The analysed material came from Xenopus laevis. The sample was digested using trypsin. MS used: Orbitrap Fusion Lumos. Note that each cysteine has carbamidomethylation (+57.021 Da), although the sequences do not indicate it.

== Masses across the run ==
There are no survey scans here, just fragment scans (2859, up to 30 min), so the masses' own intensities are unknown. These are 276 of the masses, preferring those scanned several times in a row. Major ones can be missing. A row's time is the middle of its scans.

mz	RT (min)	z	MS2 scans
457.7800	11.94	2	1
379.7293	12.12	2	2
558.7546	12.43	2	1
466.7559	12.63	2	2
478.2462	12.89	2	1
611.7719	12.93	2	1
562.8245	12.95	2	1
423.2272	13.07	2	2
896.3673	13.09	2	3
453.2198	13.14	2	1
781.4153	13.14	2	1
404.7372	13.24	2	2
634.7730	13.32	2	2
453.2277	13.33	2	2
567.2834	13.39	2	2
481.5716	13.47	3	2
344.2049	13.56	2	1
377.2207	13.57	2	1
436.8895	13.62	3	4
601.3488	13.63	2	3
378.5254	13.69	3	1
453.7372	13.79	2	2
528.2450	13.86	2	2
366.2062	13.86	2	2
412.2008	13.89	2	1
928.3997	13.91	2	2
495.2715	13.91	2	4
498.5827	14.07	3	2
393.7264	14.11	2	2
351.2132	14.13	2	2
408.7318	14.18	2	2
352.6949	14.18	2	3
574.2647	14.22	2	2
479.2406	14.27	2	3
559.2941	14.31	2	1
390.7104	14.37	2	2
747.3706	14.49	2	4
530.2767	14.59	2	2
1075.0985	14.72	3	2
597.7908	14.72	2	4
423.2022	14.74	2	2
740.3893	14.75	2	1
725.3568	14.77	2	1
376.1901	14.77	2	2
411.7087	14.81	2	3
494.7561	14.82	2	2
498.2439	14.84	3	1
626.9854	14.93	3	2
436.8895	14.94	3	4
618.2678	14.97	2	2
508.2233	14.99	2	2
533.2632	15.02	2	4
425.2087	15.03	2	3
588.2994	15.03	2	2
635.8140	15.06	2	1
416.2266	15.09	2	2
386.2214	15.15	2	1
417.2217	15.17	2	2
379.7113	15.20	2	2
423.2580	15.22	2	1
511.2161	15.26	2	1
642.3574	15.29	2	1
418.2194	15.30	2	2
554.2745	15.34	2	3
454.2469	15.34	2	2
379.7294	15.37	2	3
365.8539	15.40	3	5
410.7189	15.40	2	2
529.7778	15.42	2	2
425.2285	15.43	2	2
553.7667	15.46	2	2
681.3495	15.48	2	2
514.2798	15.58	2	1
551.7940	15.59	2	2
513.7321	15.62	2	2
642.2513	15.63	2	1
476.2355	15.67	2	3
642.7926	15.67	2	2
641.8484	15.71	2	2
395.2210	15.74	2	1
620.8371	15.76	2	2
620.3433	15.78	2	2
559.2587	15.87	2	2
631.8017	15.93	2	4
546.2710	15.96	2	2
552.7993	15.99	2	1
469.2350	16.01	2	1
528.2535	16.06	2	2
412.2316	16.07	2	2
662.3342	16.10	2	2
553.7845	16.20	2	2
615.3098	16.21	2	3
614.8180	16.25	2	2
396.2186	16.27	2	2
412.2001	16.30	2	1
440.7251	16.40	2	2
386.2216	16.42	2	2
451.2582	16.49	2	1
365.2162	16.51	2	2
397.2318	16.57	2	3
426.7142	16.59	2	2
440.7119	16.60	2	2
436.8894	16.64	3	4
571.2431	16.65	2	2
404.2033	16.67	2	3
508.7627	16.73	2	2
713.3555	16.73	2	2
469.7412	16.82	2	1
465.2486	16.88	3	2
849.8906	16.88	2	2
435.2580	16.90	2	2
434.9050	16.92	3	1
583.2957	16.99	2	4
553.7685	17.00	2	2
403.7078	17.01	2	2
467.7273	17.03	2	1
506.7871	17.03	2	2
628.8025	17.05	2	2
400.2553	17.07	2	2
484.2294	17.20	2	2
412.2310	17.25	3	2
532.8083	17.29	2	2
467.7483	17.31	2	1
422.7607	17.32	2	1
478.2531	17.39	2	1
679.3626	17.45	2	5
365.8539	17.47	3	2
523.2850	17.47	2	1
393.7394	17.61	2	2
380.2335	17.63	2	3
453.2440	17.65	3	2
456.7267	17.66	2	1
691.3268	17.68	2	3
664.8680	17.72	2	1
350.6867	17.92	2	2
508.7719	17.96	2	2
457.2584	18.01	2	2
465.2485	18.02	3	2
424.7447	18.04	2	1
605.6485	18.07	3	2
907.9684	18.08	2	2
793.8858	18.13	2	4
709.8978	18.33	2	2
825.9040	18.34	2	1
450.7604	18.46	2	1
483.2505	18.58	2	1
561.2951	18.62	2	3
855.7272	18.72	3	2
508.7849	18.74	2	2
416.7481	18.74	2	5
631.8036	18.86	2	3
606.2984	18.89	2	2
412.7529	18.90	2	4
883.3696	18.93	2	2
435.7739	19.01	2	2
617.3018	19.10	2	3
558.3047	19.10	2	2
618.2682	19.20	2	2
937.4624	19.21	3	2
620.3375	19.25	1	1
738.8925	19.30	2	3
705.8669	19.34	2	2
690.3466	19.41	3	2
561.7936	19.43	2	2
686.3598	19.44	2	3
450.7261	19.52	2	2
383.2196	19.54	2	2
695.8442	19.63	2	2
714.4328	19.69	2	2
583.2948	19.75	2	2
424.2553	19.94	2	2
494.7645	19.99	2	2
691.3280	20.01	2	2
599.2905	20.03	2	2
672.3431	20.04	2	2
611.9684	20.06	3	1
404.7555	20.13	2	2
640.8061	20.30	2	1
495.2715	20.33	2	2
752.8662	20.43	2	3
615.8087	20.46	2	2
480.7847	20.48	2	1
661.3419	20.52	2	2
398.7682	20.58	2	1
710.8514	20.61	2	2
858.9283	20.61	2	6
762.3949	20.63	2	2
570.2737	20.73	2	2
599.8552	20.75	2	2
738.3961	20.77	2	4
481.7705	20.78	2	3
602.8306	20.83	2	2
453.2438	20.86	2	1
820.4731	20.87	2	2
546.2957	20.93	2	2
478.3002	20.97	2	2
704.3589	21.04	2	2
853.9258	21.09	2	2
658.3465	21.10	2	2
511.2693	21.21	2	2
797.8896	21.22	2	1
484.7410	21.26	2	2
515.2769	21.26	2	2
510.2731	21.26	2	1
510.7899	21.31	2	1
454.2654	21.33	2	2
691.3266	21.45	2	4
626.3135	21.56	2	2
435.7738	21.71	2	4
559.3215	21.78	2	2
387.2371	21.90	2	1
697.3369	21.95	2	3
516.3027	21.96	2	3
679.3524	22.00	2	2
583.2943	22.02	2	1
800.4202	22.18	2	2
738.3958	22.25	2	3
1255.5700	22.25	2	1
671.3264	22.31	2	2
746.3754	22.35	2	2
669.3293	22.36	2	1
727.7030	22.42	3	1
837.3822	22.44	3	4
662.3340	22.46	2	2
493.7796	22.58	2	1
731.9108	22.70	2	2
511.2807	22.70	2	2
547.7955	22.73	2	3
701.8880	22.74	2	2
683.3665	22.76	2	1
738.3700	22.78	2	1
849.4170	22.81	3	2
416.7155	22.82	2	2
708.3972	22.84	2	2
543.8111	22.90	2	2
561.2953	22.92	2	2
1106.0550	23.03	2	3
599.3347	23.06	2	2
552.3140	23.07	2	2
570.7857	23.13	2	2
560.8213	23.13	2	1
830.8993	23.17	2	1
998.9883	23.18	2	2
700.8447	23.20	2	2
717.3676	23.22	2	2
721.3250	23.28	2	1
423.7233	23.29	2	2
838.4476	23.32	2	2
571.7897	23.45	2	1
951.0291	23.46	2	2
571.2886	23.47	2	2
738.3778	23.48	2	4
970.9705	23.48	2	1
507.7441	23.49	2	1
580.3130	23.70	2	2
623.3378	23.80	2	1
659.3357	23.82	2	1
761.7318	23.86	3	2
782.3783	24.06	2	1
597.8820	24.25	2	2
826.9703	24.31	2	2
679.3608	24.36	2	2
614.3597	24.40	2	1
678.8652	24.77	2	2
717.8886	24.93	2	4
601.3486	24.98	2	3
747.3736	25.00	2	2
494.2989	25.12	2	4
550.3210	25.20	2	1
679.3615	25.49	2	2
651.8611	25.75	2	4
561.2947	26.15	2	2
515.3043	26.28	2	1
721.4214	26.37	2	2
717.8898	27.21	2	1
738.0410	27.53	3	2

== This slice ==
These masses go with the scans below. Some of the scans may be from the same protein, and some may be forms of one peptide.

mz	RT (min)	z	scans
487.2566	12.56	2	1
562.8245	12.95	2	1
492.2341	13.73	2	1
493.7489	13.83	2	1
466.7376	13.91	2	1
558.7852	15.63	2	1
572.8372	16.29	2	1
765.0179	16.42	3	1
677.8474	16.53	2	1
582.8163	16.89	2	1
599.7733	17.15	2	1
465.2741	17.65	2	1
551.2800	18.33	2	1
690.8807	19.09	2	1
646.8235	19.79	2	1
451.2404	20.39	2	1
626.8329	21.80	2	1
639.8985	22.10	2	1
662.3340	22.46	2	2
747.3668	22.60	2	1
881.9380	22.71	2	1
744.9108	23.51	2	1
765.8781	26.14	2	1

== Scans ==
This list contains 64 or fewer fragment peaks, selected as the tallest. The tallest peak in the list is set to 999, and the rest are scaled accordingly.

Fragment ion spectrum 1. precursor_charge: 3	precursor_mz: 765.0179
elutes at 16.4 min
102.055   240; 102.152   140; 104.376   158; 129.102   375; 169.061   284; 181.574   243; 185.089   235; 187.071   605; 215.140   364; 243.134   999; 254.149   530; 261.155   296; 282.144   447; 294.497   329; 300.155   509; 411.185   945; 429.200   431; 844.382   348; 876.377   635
Explained peaks:
ion	m/z
y2+ +NK	261.155
y14++	876.377
b2+ +EG	187.071
b3+ +L	300.155
b4+ +E	429.200
y1-H2O+	129.102
y14-CH4SO++	844.382
b2-H2O+	169.061
b3-H2O+	282.144
b4-H2O+	411.185
a1+	102.055
internal LE-CO	215.140
internal LE	243.134
Best candidate: EGLELPEDEEEKKTM[Oxidation]EENK
Est. probability: 90%
Alternatives: -

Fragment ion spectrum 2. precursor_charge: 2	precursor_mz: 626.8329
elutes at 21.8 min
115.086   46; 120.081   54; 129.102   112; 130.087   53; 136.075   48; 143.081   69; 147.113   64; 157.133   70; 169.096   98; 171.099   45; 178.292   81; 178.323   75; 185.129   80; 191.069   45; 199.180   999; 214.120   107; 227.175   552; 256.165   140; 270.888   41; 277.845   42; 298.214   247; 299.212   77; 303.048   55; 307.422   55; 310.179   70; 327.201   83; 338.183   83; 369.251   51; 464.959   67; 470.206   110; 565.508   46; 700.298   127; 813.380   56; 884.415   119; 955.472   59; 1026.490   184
Explained peaks:
ion	m/z
y1+ +K	147.113
y2+ +Y	310.179
y3+ +C	470.206
y5+ +TE	700.298
y6+ +L	813.380
y7+ +A	884.415
y8+ +A	955.472
y9+ +A	1026.490
b2+ +IL	227.175
b3+ +A	298.214
b4+ +A	369.251
y1-H2O+	129.102
y1-NH3+	130.087
a2+	199.180
internal AA-CO	115.086
internal AA	143.081
internal LA-CO	157.133
internal LA	185.129
internal AAA	214.120
internal LAA	256.165
internal LAAA	327.201
Imm-Y	136.075
Best candidate: ILAAALTECYK
Est. probability: 99%
Alternatives: -

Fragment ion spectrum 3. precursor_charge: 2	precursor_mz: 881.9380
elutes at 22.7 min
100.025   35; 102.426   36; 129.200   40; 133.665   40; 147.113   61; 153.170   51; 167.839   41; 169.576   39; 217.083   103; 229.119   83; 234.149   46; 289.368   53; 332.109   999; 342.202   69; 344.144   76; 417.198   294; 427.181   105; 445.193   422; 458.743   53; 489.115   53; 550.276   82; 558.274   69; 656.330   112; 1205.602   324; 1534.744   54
Explained peaks:
ion	m/z
y1+ +K	147.113
y2+ +S	234.149
y5+ +STQ	550.276
y12+	1205.602
b2+ +TD	217.083
b3+ +D	332.109
b4+ +L	445.193
b5+ +I	558.274
y8-H2O++	417.198
b4-H2O+	427.181
internal DL	229.119
internal DLI	342.202
internal DDL	344.144
Best candidate: TDDLIPGSLSVDSTQSK
Est. probability: 90%
Alternatives: -

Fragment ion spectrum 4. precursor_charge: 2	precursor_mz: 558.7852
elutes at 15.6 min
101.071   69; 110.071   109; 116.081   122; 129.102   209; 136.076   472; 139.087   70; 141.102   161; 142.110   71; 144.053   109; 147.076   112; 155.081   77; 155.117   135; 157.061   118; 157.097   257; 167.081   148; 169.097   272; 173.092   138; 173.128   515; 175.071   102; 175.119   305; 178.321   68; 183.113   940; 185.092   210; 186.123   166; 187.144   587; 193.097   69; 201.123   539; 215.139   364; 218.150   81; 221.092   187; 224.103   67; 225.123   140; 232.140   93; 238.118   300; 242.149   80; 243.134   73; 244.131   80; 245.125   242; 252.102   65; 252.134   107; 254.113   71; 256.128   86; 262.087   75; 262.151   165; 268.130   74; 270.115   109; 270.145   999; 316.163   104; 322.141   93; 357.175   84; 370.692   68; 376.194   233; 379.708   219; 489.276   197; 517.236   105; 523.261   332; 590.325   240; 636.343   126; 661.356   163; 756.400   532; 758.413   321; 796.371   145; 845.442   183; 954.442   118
Explained peaks:
ion	m/z
y2+ +AK	218.150
y5+ +ESR	590.325
y6+ +A	661.356
y7+ +P	758.413
y7++	379.708
y8+ +S	845.442
y10++ +EA	523.261
y1-H2O+	129.102
y2-NH3+	201.123
b3-H2O+	254.113
a2+	173.092
a3+	244.131
Best candidate: AEASPAESRAK
Est. probability: 80%
Alternatives: SSPATSPINSR 5%; other 15%

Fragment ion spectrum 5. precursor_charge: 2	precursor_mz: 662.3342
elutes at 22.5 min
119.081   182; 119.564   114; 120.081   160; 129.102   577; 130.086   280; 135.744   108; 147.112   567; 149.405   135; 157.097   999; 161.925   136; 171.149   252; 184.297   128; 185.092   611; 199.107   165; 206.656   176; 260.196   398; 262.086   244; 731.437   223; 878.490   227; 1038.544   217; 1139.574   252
Explained peaks:
ion	m/z
y1+ +K	147.112
y2+ +L	260.196
y7+	878.490
y9+ +TC	1139.574
b2+ +SP	185.092
y1-H2O+	129.102
y1-NH3+	130.086
a2+	157.097
internal PT	199.107
internal TC	262.086
Imm-F	120.081
Best candidate: SPTCFTLQELK
Est. probability: 99%
Alternatives: -

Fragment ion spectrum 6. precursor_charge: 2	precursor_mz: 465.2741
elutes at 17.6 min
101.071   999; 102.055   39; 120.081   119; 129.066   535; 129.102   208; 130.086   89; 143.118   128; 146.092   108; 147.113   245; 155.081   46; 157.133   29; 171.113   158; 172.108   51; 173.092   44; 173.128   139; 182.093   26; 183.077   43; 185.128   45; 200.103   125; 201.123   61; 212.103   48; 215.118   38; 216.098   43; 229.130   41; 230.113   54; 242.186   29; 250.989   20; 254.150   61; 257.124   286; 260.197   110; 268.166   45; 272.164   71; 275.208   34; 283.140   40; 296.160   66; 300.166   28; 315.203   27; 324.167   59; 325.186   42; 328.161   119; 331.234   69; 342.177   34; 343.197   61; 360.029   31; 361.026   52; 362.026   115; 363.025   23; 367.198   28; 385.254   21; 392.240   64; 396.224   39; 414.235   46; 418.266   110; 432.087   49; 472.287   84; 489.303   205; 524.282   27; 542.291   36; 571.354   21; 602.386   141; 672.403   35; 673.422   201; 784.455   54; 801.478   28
Explained peaks:
ion	m/z
y1+ +K	147.113
y2+ +L	260.197
y3+ +A	331.234
y4+ +S	418.266
y5+ +A	489.303
y6+ +I	602.386
y7+ +A	673.422
y8+ +Q	801.478
b2+ +GA	129.066
b3+ +Q	257.124
b4+ +A	328.161
y1-H2O+	129.102
y1-NH3+	130.086
y2-H2O+	242.186
y8-NH3+	784.455
y8-H2O++	392.240
a2+	101.071
a3+	229.130
a4+	300.166
internal AI-CO	157.133
internal AQ-CO	172.108
internal AI	185.128
internal AQ	200.103
internal ASA-H2O	212.103
internal ASA	230.113
internal AIAS	343.197
Best candidate: GAQAIASALK
Est. probability: 99%
Alternatives: -

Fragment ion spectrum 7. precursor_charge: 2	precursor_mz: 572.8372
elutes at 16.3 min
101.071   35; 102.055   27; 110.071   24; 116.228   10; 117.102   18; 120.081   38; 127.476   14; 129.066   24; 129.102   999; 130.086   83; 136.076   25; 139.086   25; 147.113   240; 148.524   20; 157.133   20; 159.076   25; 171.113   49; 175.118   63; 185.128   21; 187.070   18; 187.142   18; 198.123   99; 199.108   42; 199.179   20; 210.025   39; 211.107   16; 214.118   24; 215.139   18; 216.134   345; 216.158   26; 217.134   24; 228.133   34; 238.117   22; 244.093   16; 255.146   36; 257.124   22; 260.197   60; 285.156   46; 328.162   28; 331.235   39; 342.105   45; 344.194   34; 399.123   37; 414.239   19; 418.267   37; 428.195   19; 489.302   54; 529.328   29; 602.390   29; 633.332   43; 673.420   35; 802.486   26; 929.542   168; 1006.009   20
Against scan 6, this peptide measures about 215.13 Da heavier. Shared peaks include scan 6's y1+, y2+, y3+, y4+, y5+, y6+ and y7+. Moved by the same mass: scan 6's b2+ to 344.194 (b4+ here).
Explained peaks:
ion	m/z
y1+ +K	147.113
y2+ +L	260.197
y3+ +A	331.235
y4+ +S	418.267
y5+ +A	489.302
y6+ +I	602.390
y7+ +A	673.420
y10+ +GAQ	929.542
y11++ +K	529.328
b2+ +SK	216.134
b4+ +GA	344.194
y1-H2O+	129.102
y1-NH3+	130.086
b2-H2O+	198.123
b2-NH3+	199.108
b3-H2O+	255.146
internal GAQ	257.124
internal GAQA	328.162
Imm-Q	101.071
Best candidate: SKGAQAIASALK
Est. probability: 99%
Alternatives: -

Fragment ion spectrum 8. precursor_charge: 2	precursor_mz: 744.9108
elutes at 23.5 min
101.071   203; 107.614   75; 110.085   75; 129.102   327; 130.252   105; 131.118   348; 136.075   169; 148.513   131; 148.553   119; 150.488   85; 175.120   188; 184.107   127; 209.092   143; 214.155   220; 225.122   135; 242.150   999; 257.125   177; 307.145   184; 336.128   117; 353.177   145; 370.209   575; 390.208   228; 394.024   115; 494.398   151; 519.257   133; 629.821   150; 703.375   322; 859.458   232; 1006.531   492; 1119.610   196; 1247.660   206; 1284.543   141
Explained peaks:
ion	m/z
y1+ +R	175.120
y3+ +SQ	390.208
y4+ +E	519.257
y6+ +AL	703.375
y8+ +GV	859.458
y9+ +F	1006.531
y10+ +L	1119.610
y11+ +Q	1247.660
b2+ +IQ	242.150
b3+ +Q	370.209
b2-NH3+	225.122
b3-NH3+	353.177
a2+	214.155
internal QQ	257.125
Imm-Q	101.071
Best candidate: IQQLFGVALESQR
Est. probability: 99%
Alternatives: -

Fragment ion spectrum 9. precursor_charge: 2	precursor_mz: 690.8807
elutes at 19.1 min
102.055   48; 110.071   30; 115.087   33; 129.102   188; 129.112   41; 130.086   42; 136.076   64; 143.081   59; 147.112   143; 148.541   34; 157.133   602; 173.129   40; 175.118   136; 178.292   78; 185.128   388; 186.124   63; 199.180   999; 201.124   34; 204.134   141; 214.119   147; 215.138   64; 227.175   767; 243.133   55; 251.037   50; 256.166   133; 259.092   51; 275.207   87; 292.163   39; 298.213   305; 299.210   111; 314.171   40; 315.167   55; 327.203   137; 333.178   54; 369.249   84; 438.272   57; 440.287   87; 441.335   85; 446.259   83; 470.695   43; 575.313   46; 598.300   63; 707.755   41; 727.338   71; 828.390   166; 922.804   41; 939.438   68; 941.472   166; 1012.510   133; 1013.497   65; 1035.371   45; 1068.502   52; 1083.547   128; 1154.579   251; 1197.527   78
Against scan 2, this peptide measures about 128.10 Da heavier. The peaks in common include scan 2's b2+, b3+, b4+ and y1+. Shifted by that mass: that scan's y2+ to 438.272 (y3+ here), y3+ to 598.300 (y4+ here), y5+ to 828.390 (y6+ here), y6+ to 941.472 (y7+ here), y7+ to 1012.510 (y8+ here).
Explained peaks:
ion	m/z
y1+ +K	147.112
y2+ +K	275.207
y3+ +Y	438.272
y4+ +C	598.300
y5+ +E	727.338
y6+ +T	828.390
y7+ +L	941.472
y8+ +A	1012.510
y9+ +A	1083.547
y10+ +A	1154.579
b2+ +IL	227.175
b3+ +A	298.213
b4+ +A	369.249
b5+ +A	440.287
y1-H2O+	129.102
y1-NH3+	130.086
a2+	199.180
internal AA-CO	115.087
internal AA	143.081
internal LA-CO	157.133
internal LA	185.128
internal AAA	214.119
internal LT	215.138
internal LAA	256.166
internal YK	292.163
internal LAAA	327.203
Imm-E	102.055
Imm-Y	136.076
Best candidate: ILAAALTECYKK
Est. probability: 99%
Alternatives: -

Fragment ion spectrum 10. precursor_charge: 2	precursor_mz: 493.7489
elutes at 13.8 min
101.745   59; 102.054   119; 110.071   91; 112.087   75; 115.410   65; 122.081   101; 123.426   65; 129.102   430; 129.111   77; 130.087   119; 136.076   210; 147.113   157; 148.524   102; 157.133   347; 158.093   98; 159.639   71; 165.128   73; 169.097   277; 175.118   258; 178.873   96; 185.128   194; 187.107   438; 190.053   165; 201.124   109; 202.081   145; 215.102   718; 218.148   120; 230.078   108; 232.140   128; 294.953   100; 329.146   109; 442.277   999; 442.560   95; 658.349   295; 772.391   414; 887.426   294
Explained peaks:
ion	m/z
y1+ +R	175.118
y2+ +G	232.140
y4+ +PL	442.277
y6+ +SE	658.349
y7+ +N	772.391
y8+ +D	887.426
b2+ +VD	215.102
b3+ +N	329.146
y1-NH3+	158.093
a2+	187.107
internal NS	202.081
internal DN	230.078
Imm-E	102.054
Imm-R-NH3	112.087
Best candidate: VDNSEPLGR
Est. probability: 99%
Alternatives: -

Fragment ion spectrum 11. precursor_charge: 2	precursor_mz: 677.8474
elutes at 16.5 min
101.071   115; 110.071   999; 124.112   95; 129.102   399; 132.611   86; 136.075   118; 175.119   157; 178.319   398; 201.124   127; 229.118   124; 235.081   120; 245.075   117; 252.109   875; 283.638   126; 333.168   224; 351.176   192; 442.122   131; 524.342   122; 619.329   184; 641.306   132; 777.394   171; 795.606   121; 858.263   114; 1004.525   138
Explained peaks:
ion	m/z
y1+ +R	175.119
y5+	619.329
y7+ +SA	777.394
y9+ +NL	1004.525
b2+ +HN	252.109
b3+ +V	351.176
b6++ +NLS	333.168
b2-NH3+	235.081
internal LS	201.124
Imm-H	110.071
Best candidate: HNVNLSAPIM[Oxidation]SR
Est. probability: 99%
Alternatives: -

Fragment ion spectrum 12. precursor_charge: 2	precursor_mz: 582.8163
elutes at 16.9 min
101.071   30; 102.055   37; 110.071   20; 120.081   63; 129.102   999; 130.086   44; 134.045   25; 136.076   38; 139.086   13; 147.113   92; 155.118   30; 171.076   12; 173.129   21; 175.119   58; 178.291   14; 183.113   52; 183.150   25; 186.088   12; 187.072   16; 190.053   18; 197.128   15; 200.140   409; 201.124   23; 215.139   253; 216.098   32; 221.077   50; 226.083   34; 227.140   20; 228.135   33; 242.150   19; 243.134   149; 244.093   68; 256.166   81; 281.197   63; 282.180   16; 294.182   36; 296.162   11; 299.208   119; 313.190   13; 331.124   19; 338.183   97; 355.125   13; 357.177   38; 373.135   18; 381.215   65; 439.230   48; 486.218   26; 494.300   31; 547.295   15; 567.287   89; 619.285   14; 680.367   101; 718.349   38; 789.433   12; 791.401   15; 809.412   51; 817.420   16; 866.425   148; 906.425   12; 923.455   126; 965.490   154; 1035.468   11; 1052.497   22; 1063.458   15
Explained peaks:
ion	m/z
y1+ +K	147.113
y2+ +F	294.182
y3+ +S	381.215
y4+ +L	494.300
y6+ +GE	680.367
y7+ +E	809.412
y8+ +G	866.425
y9+ +V	965.490
y10++ +K	547.295
b2+ +AK	200.140
b3+ +V	299.208
y1-H2O+	129.102
y1-NH3+	130.086
y7-H2O+	791.401
b2-NH3+	183.113
b3-H2O+	281.197
b3-NH3+	282.180
internal GEG-H2O	226.083
internal GEG	244.093
internal GEGE	373.135
Imm-E	102.055
Imm-F	120.081
Best candidate: AKVGEGELSFK
Est. probability: 99%
Alternatives: -

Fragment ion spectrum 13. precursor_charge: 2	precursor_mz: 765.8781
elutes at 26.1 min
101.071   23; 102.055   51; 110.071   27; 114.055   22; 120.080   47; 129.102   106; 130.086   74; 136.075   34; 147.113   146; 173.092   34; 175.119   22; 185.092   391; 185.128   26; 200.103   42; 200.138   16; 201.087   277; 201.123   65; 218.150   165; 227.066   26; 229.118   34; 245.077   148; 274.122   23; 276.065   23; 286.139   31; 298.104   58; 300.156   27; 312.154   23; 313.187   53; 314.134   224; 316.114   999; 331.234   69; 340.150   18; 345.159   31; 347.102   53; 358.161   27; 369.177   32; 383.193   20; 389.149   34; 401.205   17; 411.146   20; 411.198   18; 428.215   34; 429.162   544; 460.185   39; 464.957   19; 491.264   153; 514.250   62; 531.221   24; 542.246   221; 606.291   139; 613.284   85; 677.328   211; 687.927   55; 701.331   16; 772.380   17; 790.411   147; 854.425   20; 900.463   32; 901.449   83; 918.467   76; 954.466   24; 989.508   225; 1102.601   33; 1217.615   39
Explained peaks:
ion	m/z
y1+ +K	147.113
y2+ +A	218.150
y3+ +L	331.234
y4+ +C	491.264
y5+ +D	606.291
y6+ +A	677.328
y7+ +L	790.411
y8+ +Q	918.467
y9+ +A	989.508
y10+ +I	1102.601
y11+ +D	1217.615
b1+ +[Acetyl]-A	114.055
b2+ +A	185.092
b3+ +E	314.134
b4+ +D	429.162
b5+ +I	542.246
b6+ +A	613.284
b8+ +QL	854.425
y1-H2O+	129.102
y1-NH3+	130.086
y2-H2O+	200.138
y2-NH3+	201.123
y8-H2O+	900.463
y8-NH3+	901.449
a3+	286.139
a5+	514.250
internal AE-CO	173.092
internal IA	185.128
internal AQ	200.103
internal AE	201.087
internal ED-H2O	227.066
internal DI	229.118
internal ED	245.077
internal CL	274.122
internal DC	276.065
internal AED-H2O	298.104
internal DIA	300.156
internal IAQ	313.187
internal AED	316.114
internal EDI-H2O	340.150
internal CLA	345.159
internal ADC	347.102
internal EDI	358.161
internal DCL	389.149
internal DIAQ	428.215
internal LADC	460.185
Imm-Q	101.071
Imm-E	102.055
Best candidate: [Acetyl]-AAEDIAQLADCLAK
Est. probability: 99%
Alternatives: -

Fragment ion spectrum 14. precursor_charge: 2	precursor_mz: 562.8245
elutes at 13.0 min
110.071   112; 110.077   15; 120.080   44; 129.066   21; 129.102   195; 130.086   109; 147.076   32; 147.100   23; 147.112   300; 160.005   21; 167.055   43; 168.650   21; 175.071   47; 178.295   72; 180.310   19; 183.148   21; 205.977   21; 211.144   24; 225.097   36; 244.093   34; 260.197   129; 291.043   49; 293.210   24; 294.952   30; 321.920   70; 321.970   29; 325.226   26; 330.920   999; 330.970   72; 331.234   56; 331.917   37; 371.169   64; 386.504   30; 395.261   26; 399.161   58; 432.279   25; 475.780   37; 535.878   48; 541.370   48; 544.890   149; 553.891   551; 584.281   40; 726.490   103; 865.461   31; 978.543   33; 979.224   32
Explained peaks:
ion	m/z
y1+ +K	147.112
y2+ +L	260.197
y3+ +A	331.234
y5+ +PL	541.370
y7+ +GK	726.490
y8++ +H	432.279
b2+ +SS	175.071
b4+ +SH	399.161
b6+ +GK	584.281
b9+ +PLA	865.461
b10+ +L	978.543
y1-H2O+	129.102
y1-NH3+	130.086
b3-H2O+	244.093
a2+	147.076
a4+	371.169
Imm-H	110.071
Best candidate: SSSHGKPLALK
Est. probability: 99%
Alternatives: -

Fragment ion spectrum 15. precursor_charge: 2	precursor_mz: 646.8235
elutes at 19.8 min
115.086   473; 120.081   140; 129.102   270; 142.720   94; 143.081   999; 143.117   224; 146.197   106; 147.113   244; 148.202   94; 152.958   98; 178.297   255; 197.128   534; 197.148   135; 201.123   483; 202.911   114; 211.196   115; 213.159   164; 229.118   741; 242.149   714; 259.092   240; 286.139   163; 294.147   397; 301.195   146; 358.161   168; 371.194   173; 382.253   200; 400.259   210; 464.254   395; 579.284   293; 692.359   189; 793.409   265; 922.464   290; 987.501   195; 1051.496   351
Explained peaks:
ion	m/z
y1+ +K	147.113
y2+ +M[Oxidation]	294.147
y4+ +GL	464.254
y5+ +D	579.284
y6+ +I	692.359
y7+ +T	793.409
y8+ +E	922.464
y9+ +E	1051.496
b2+ +AA	143.081
b3+ +V	242.149
b4+ +E	371.194
y1-H2O+	129.102
y9-CH4SO+	987.501
a2+	115.086
internal VE-CO	201.123
internal VE	229.118
internal EE	259.092
internal IDG	286.139
internal VEE	358.161
Best candidate: AAVEETIDGLM[Oxidation]K
Est. probability: 99%
Alternatives: -

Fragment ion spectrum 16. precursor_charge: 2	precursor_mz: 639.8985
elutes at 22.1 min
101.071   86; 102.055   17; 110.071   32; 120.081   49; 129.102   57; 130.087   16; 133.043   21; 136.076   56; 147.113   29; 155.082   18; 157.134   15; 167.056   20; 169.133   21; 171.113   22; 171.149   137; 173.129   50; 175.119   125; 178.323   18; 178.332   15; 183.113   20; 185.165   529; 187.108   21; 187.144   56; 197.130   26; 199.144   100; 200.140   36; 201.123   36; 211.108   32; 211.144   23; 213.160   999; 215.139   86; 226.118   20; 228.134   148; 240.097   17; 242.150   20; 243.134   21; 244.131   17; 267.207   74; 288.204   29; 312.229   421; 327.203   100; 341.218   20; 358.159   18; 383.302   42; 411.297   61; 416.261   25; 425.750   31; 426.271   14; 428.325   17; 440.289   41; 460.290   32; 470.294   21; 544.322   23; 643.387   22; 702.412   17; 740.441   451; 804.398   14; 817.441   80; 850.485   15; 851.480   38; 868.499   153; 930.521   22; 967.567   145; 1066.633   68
Explained peaks:
ion	m/z
y1+ +R	175.119
y2+ +L	288.204
y3+ +Q	416.261
y4+ +Q	544.322
y5+ +V	643.387
y6+ +P	740.441
y7+ +Q	868.499
y8+ +V	967.567
y9+ +V	1066.633
b2+ +VL	213.160
b3+ +V	312.229
b4+ +V	411.297
y7-NH3+	851.480
a2+	185.165
a4+	383.302
internal PV-CO	169.133
internal VV-CO	171.149
internal PV	197.130
internal VV	199.144
internal VQ-CO	200.140
internal QP	226.118
internal VQ	228.134
internal QL	242.150
internal VVQ	327.203
internal LVVQ	440.289
Imm-Q	101.071
Best candidate: VLVVQPVQQLR
Est. probability: 99%
Alternatives: -

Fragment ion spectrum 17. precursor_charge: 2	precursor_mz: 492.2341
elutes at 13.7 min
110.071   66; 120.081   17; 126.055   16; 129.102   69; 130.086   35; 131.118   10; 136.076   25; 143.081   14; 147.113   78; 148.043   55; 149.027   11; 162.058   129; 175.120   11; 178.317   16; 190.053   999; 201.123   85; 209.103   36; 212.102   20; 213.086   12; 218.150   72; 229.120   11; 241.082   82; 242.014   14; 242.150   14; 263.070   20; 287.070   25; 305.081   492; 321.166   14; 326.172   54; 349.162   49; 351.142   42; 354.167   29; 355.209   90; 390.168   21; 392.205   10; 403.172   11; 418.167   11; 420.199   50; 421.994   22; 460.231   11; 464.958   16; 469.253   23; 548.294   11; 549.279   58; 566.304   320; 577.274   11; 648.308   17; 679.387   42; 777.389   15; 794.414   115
Explained peaks:
ion	m/z
y1+ +K	147.113
y2+ +A	218.150
y3+ +H	355.209
y4+ +N	469.253
y5+ +P	566.304
y6+ +L	679.387
y7+ +D	794.414
b1+ +[Acetyl]-M[Oxidation]	190.053
b2+ +D	305.081
b3+ +L	418.167
y1-H2O+	129.102
y1-NH3+	130.086
y2-NH3+	201.123
y5-NH3+	549.279
y7-NH3+	777.389
b2-CH4SO+	241.082
b2-H2O+	287.070
b3-CH4SO+	354.167
a1+	162.058
a3+	390.168
internal HA	209.103
internal PN	212.102
internal DL	229.120
internal DLP	326.172
internal PNH	349.162
internal PNHA	420.199
Imm-H	110.071
Best candidate: [Acetyl]-M[Oxidation]DLPNHAK
Est. probability: 99%
Alternatives: -

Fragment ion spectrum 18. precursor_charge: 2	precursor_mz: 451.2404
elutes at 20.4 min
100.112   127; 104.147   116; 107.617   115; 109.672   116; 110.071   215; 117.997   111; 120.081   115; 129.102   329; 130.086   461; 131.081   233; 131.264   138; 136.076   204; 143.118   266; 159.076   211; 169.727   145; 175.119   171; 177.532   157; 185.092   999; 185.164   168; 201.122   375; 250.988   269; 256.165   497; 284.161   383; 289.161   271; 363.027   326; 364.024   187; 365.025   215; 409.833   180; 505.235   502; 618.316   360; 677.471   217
Explained peaks:
ion	m/z
y1+ +R	175.119
y3+ +GG	289.161
y5+ +SE	505.235
y6+ +L	618.316
b2+ +[Acetyl]-AA	185.092
b3+ +V	284.161
a3+	256.165
Best candidate: [Acetyl]-AAVLSEGGR
Est. probability: 85%
Alternatives: other 15%

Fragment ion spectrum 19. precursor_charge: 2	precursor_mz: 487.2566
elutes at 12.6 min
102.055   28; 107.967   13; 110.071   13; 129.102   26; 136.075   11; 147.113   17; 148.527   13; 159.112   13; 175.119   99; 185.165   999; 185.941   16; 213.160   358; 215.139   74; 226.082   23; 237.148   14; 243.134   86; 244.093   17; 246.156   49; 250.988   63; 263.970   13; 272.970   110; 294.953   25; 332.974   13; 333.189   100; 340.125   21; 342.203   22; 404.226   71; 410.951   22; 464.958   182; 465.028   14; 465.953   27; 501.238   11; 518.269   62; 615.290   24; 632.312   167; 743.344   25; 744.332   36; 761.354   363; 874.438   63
Explained peaks:
ion	m/z
y1+ +R	175.119
y2+ +A	246.156
y3+ +S	333.189
y4+ +A	404.226
y5+ +N	518.269
y6+ +N	632.312
y7+ +E	761.354
y8+ +L	874.438
b2+ +VL	213.160
b3+ +E	342.203
y5-NH3+	501.238
y6-NH3+	615.290
y7-H2O+	743.344
y7-NH3+	744.332
a2+	185.165
internal LE-CO	215.139
internal EN-H2O	226.082
internal LE	243.134
internal EN	244.093
Imm-E	102.055
Best candidate: VLENNASAR
Est. probability: 99%
Alternatives: -

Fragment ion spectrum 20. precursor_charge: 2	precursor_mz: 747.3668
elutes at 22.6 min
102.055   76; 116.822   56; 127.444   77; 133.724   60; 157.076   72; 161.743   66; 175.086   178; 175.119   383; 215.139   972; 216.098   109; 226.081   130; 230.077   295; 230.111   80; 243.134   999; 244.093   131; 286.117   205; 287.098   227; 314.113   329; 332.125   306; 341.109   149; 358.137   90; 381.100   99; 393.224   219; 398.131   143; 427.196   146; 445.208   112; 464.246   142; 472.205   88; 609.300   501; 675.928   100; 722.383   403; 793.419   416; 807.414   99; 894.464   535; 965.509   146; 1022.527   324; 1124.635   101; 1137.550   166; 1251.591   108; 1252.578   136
Explained peaks:
ion	m/z
y1+ +R	175.119
y3+ +AF	393.224
y5+ +SE	609.300
y6+ +L	722.383
y7+ +A	793.419
y8+ +T	894.464
y9+ +A	965.509
y10+ +G	1022.527
y11+ +D	1137.550
y12+ +N	1251.591
b2+ +LE	243.134
b4+ +ND	472.205
a2+	215.139
internal EN-CO	216.098
internal EN-H2O	226.081
internal ND	230.077
internal GAT	230.111
internal EN	244.093
internal NDG	287.098
internal NDGA	358.137
Imm-E	102.055
Best candidate: LENDGATALSEAFR
Est. probability: 99%
Alternatives: -

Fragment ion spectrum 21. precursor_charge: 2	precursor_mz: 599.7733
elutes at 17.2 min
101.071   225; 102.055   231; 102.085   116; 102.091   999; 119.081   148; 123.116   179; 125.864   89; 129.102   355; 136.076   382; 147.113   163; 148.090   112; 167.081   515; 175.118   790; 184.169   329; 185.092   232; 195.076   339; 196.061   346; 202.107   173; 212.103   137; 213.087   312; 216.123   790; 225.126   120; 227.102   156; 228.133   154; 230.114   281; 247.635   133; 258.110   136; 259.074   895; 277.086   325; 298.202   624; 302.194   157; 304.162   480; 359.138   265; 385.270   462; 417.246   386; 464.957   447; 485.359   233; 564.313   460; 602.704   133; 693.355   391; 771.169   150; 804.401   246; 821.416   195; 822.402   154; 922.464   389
Explained peaks:
ion	m/z
y1+ +R	175.118
y2+ +E	304.162
y3+ +L	417.246
y4+ +F	564.313
y5+ +E	693.355
y6+ +Q	821.416
y7+ +T	922.464
b2+ +EM[Oxidation]	277.086
b2-CH4SO+	213.087
b2-H2O+	259.074
a1+	102.055
Imm-Q	101.071
Best candidate: EM[Oxidation]TQEFLER
Est. probability: 99%
Alternatives: -

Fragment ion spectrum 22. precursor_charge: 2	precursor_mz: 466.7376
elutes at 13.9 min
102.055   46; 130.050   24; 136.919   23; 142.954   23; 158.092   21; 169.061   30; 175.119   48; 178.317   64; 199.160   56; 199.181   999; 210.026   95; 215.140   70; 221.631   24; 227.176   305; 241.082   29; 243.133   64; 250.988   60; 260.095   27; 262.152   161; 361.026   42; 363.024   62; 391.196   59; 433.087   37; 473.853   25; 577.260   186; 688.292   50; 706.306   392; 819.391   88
Explained peaks:
ion	m/z
y1+ +R	175.119
y2+ +S	262.152
y3+ +E	391.196
y5+ +GE	577.260
y6+ +E	706.306
y7+ +L	819.391
b2+ +LL	227.176
y1-NH3+	158.092
y6-H2O+	688.292
a2+	199.181
internal LE-CO	215.140
internal LE	243.133
Imm-E	102.055
Best candidate: LLEGEESR
Est. probability: 90%
Alternatives: -

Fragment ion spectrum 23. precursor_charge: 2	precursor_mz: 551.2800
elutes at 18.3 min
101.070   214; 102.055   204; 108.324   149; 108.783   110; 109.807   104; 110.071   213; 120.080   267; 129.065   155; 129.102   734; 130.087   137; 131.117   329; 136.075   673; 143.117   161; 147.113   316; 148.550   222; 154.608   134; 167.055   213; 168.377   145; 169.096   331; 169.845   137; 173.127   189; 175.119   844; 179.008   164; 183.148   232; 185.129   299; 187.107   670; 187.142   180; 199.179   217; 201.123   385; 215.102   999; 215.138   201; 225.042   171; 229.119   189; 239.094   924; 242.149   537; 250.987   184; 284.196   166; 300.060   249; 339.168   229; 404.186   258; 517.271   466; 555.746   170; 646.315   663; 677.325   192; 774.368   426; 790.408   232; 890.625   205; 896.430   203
Explained peaks:
ion	m/z
y1+ +R	175.119
y3+ +ND	404.186
y4+ +L	517.271
y5+ +E	646.315
y6+ +Q	774.368
b2+ +VD	215.102
a2+	187.107
Imm-Q	101.070
Imm-E	102.055
Best candidate: VDLQELNDR
Est. probability: 95%
Alternatives: -

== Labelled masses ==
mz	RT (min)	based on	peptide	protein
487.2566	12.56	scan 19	VLENNASAR	rangap1.L
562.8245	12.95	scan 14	SSSHGKPLALK	rangap1.L
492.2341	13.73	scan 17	[Acetyl]-M[Oxidation]DLPNHAK	hic2.L
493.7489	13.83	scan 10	VDNSEPLGR	a variant or close relative of hsp90ab1
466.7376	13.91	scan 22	LLEGEESR	-
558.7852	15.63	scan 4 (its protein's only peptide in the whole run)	AEASPAESRAK (uncertain)	Cyclin-dependent kinase inhibitor 1B (A0A1L8GWC5), if the peptide is right (rests on one peptide)
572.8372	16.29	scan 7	SKGAQAIASALK	rangap1.L
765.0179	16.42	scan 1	EGLELPEDEEEKKTM[Oxidation]EENK	hsp90ab1
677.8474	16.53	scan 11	HNVNLSAPIM[Oxidation]SR	mmcm6
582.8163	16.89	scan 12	AKVGEGELSFK	rangap1.L
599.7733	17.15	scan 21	EM[Oxidation]TQEFLER	orc3.S
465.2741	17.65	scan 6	GAQAIASALK	rangap1.L
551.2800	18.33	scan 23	VDLQELNDR	lmnb1.S
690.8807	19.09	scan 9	ILAAALTECYKK	rangap1.L
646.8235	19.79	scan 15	AAVEETIDGLM[Oxidation]K	rangap1.L
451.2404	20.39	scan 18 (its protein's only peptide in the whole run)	[Acetyl]-AAVLSEGGR	OCEL domain-containing protein (A0A974DVH0) (rests on one peptide)
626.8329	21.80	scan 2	ILAAALTECYK	rangap1.L
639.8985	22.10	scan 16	VLVVQPVQQLR	fancg.S
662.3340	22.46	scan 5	SPTCFTLQELK	rangap1.L
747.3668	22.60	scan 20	LENDGATALSEAFR	rangap1.L
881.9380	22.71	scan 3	TDDLIPGSLSVDSTQSK	fancg.S
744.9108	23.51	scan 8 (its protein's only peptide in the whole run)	IQQLFGVALESQR	uhrf1 (rests on one peptide)
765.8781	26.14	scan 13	[Acetyl]-AAEDIAQLADCLAK	rangap1.L

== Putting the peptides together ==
- Scans 1 and 10: 2 peptides of Heat shock cognate protein HSP 90-beta (hsp90ab1, Q6AZV1) or of its close relatives.
- Scans 2, 5, 6, 7, 9, 12, 13, 14, 15, 19 and 20: 11 peptides of Ran GTPase-activating protein 1 (rangap1.L, Q7ZY43). These scans cover residues 2-26, 138-148, 161-183, 192-205, 278-289, 485-496 and 566-574 of its 584 residues.
- Scans 3 and 16: 2 peptides of FA complementation group G S homeolog isoform X1 (fancg.S, A0A1L8HS68). These scans cover residues 191-201 and 423-439 of its 640 residues.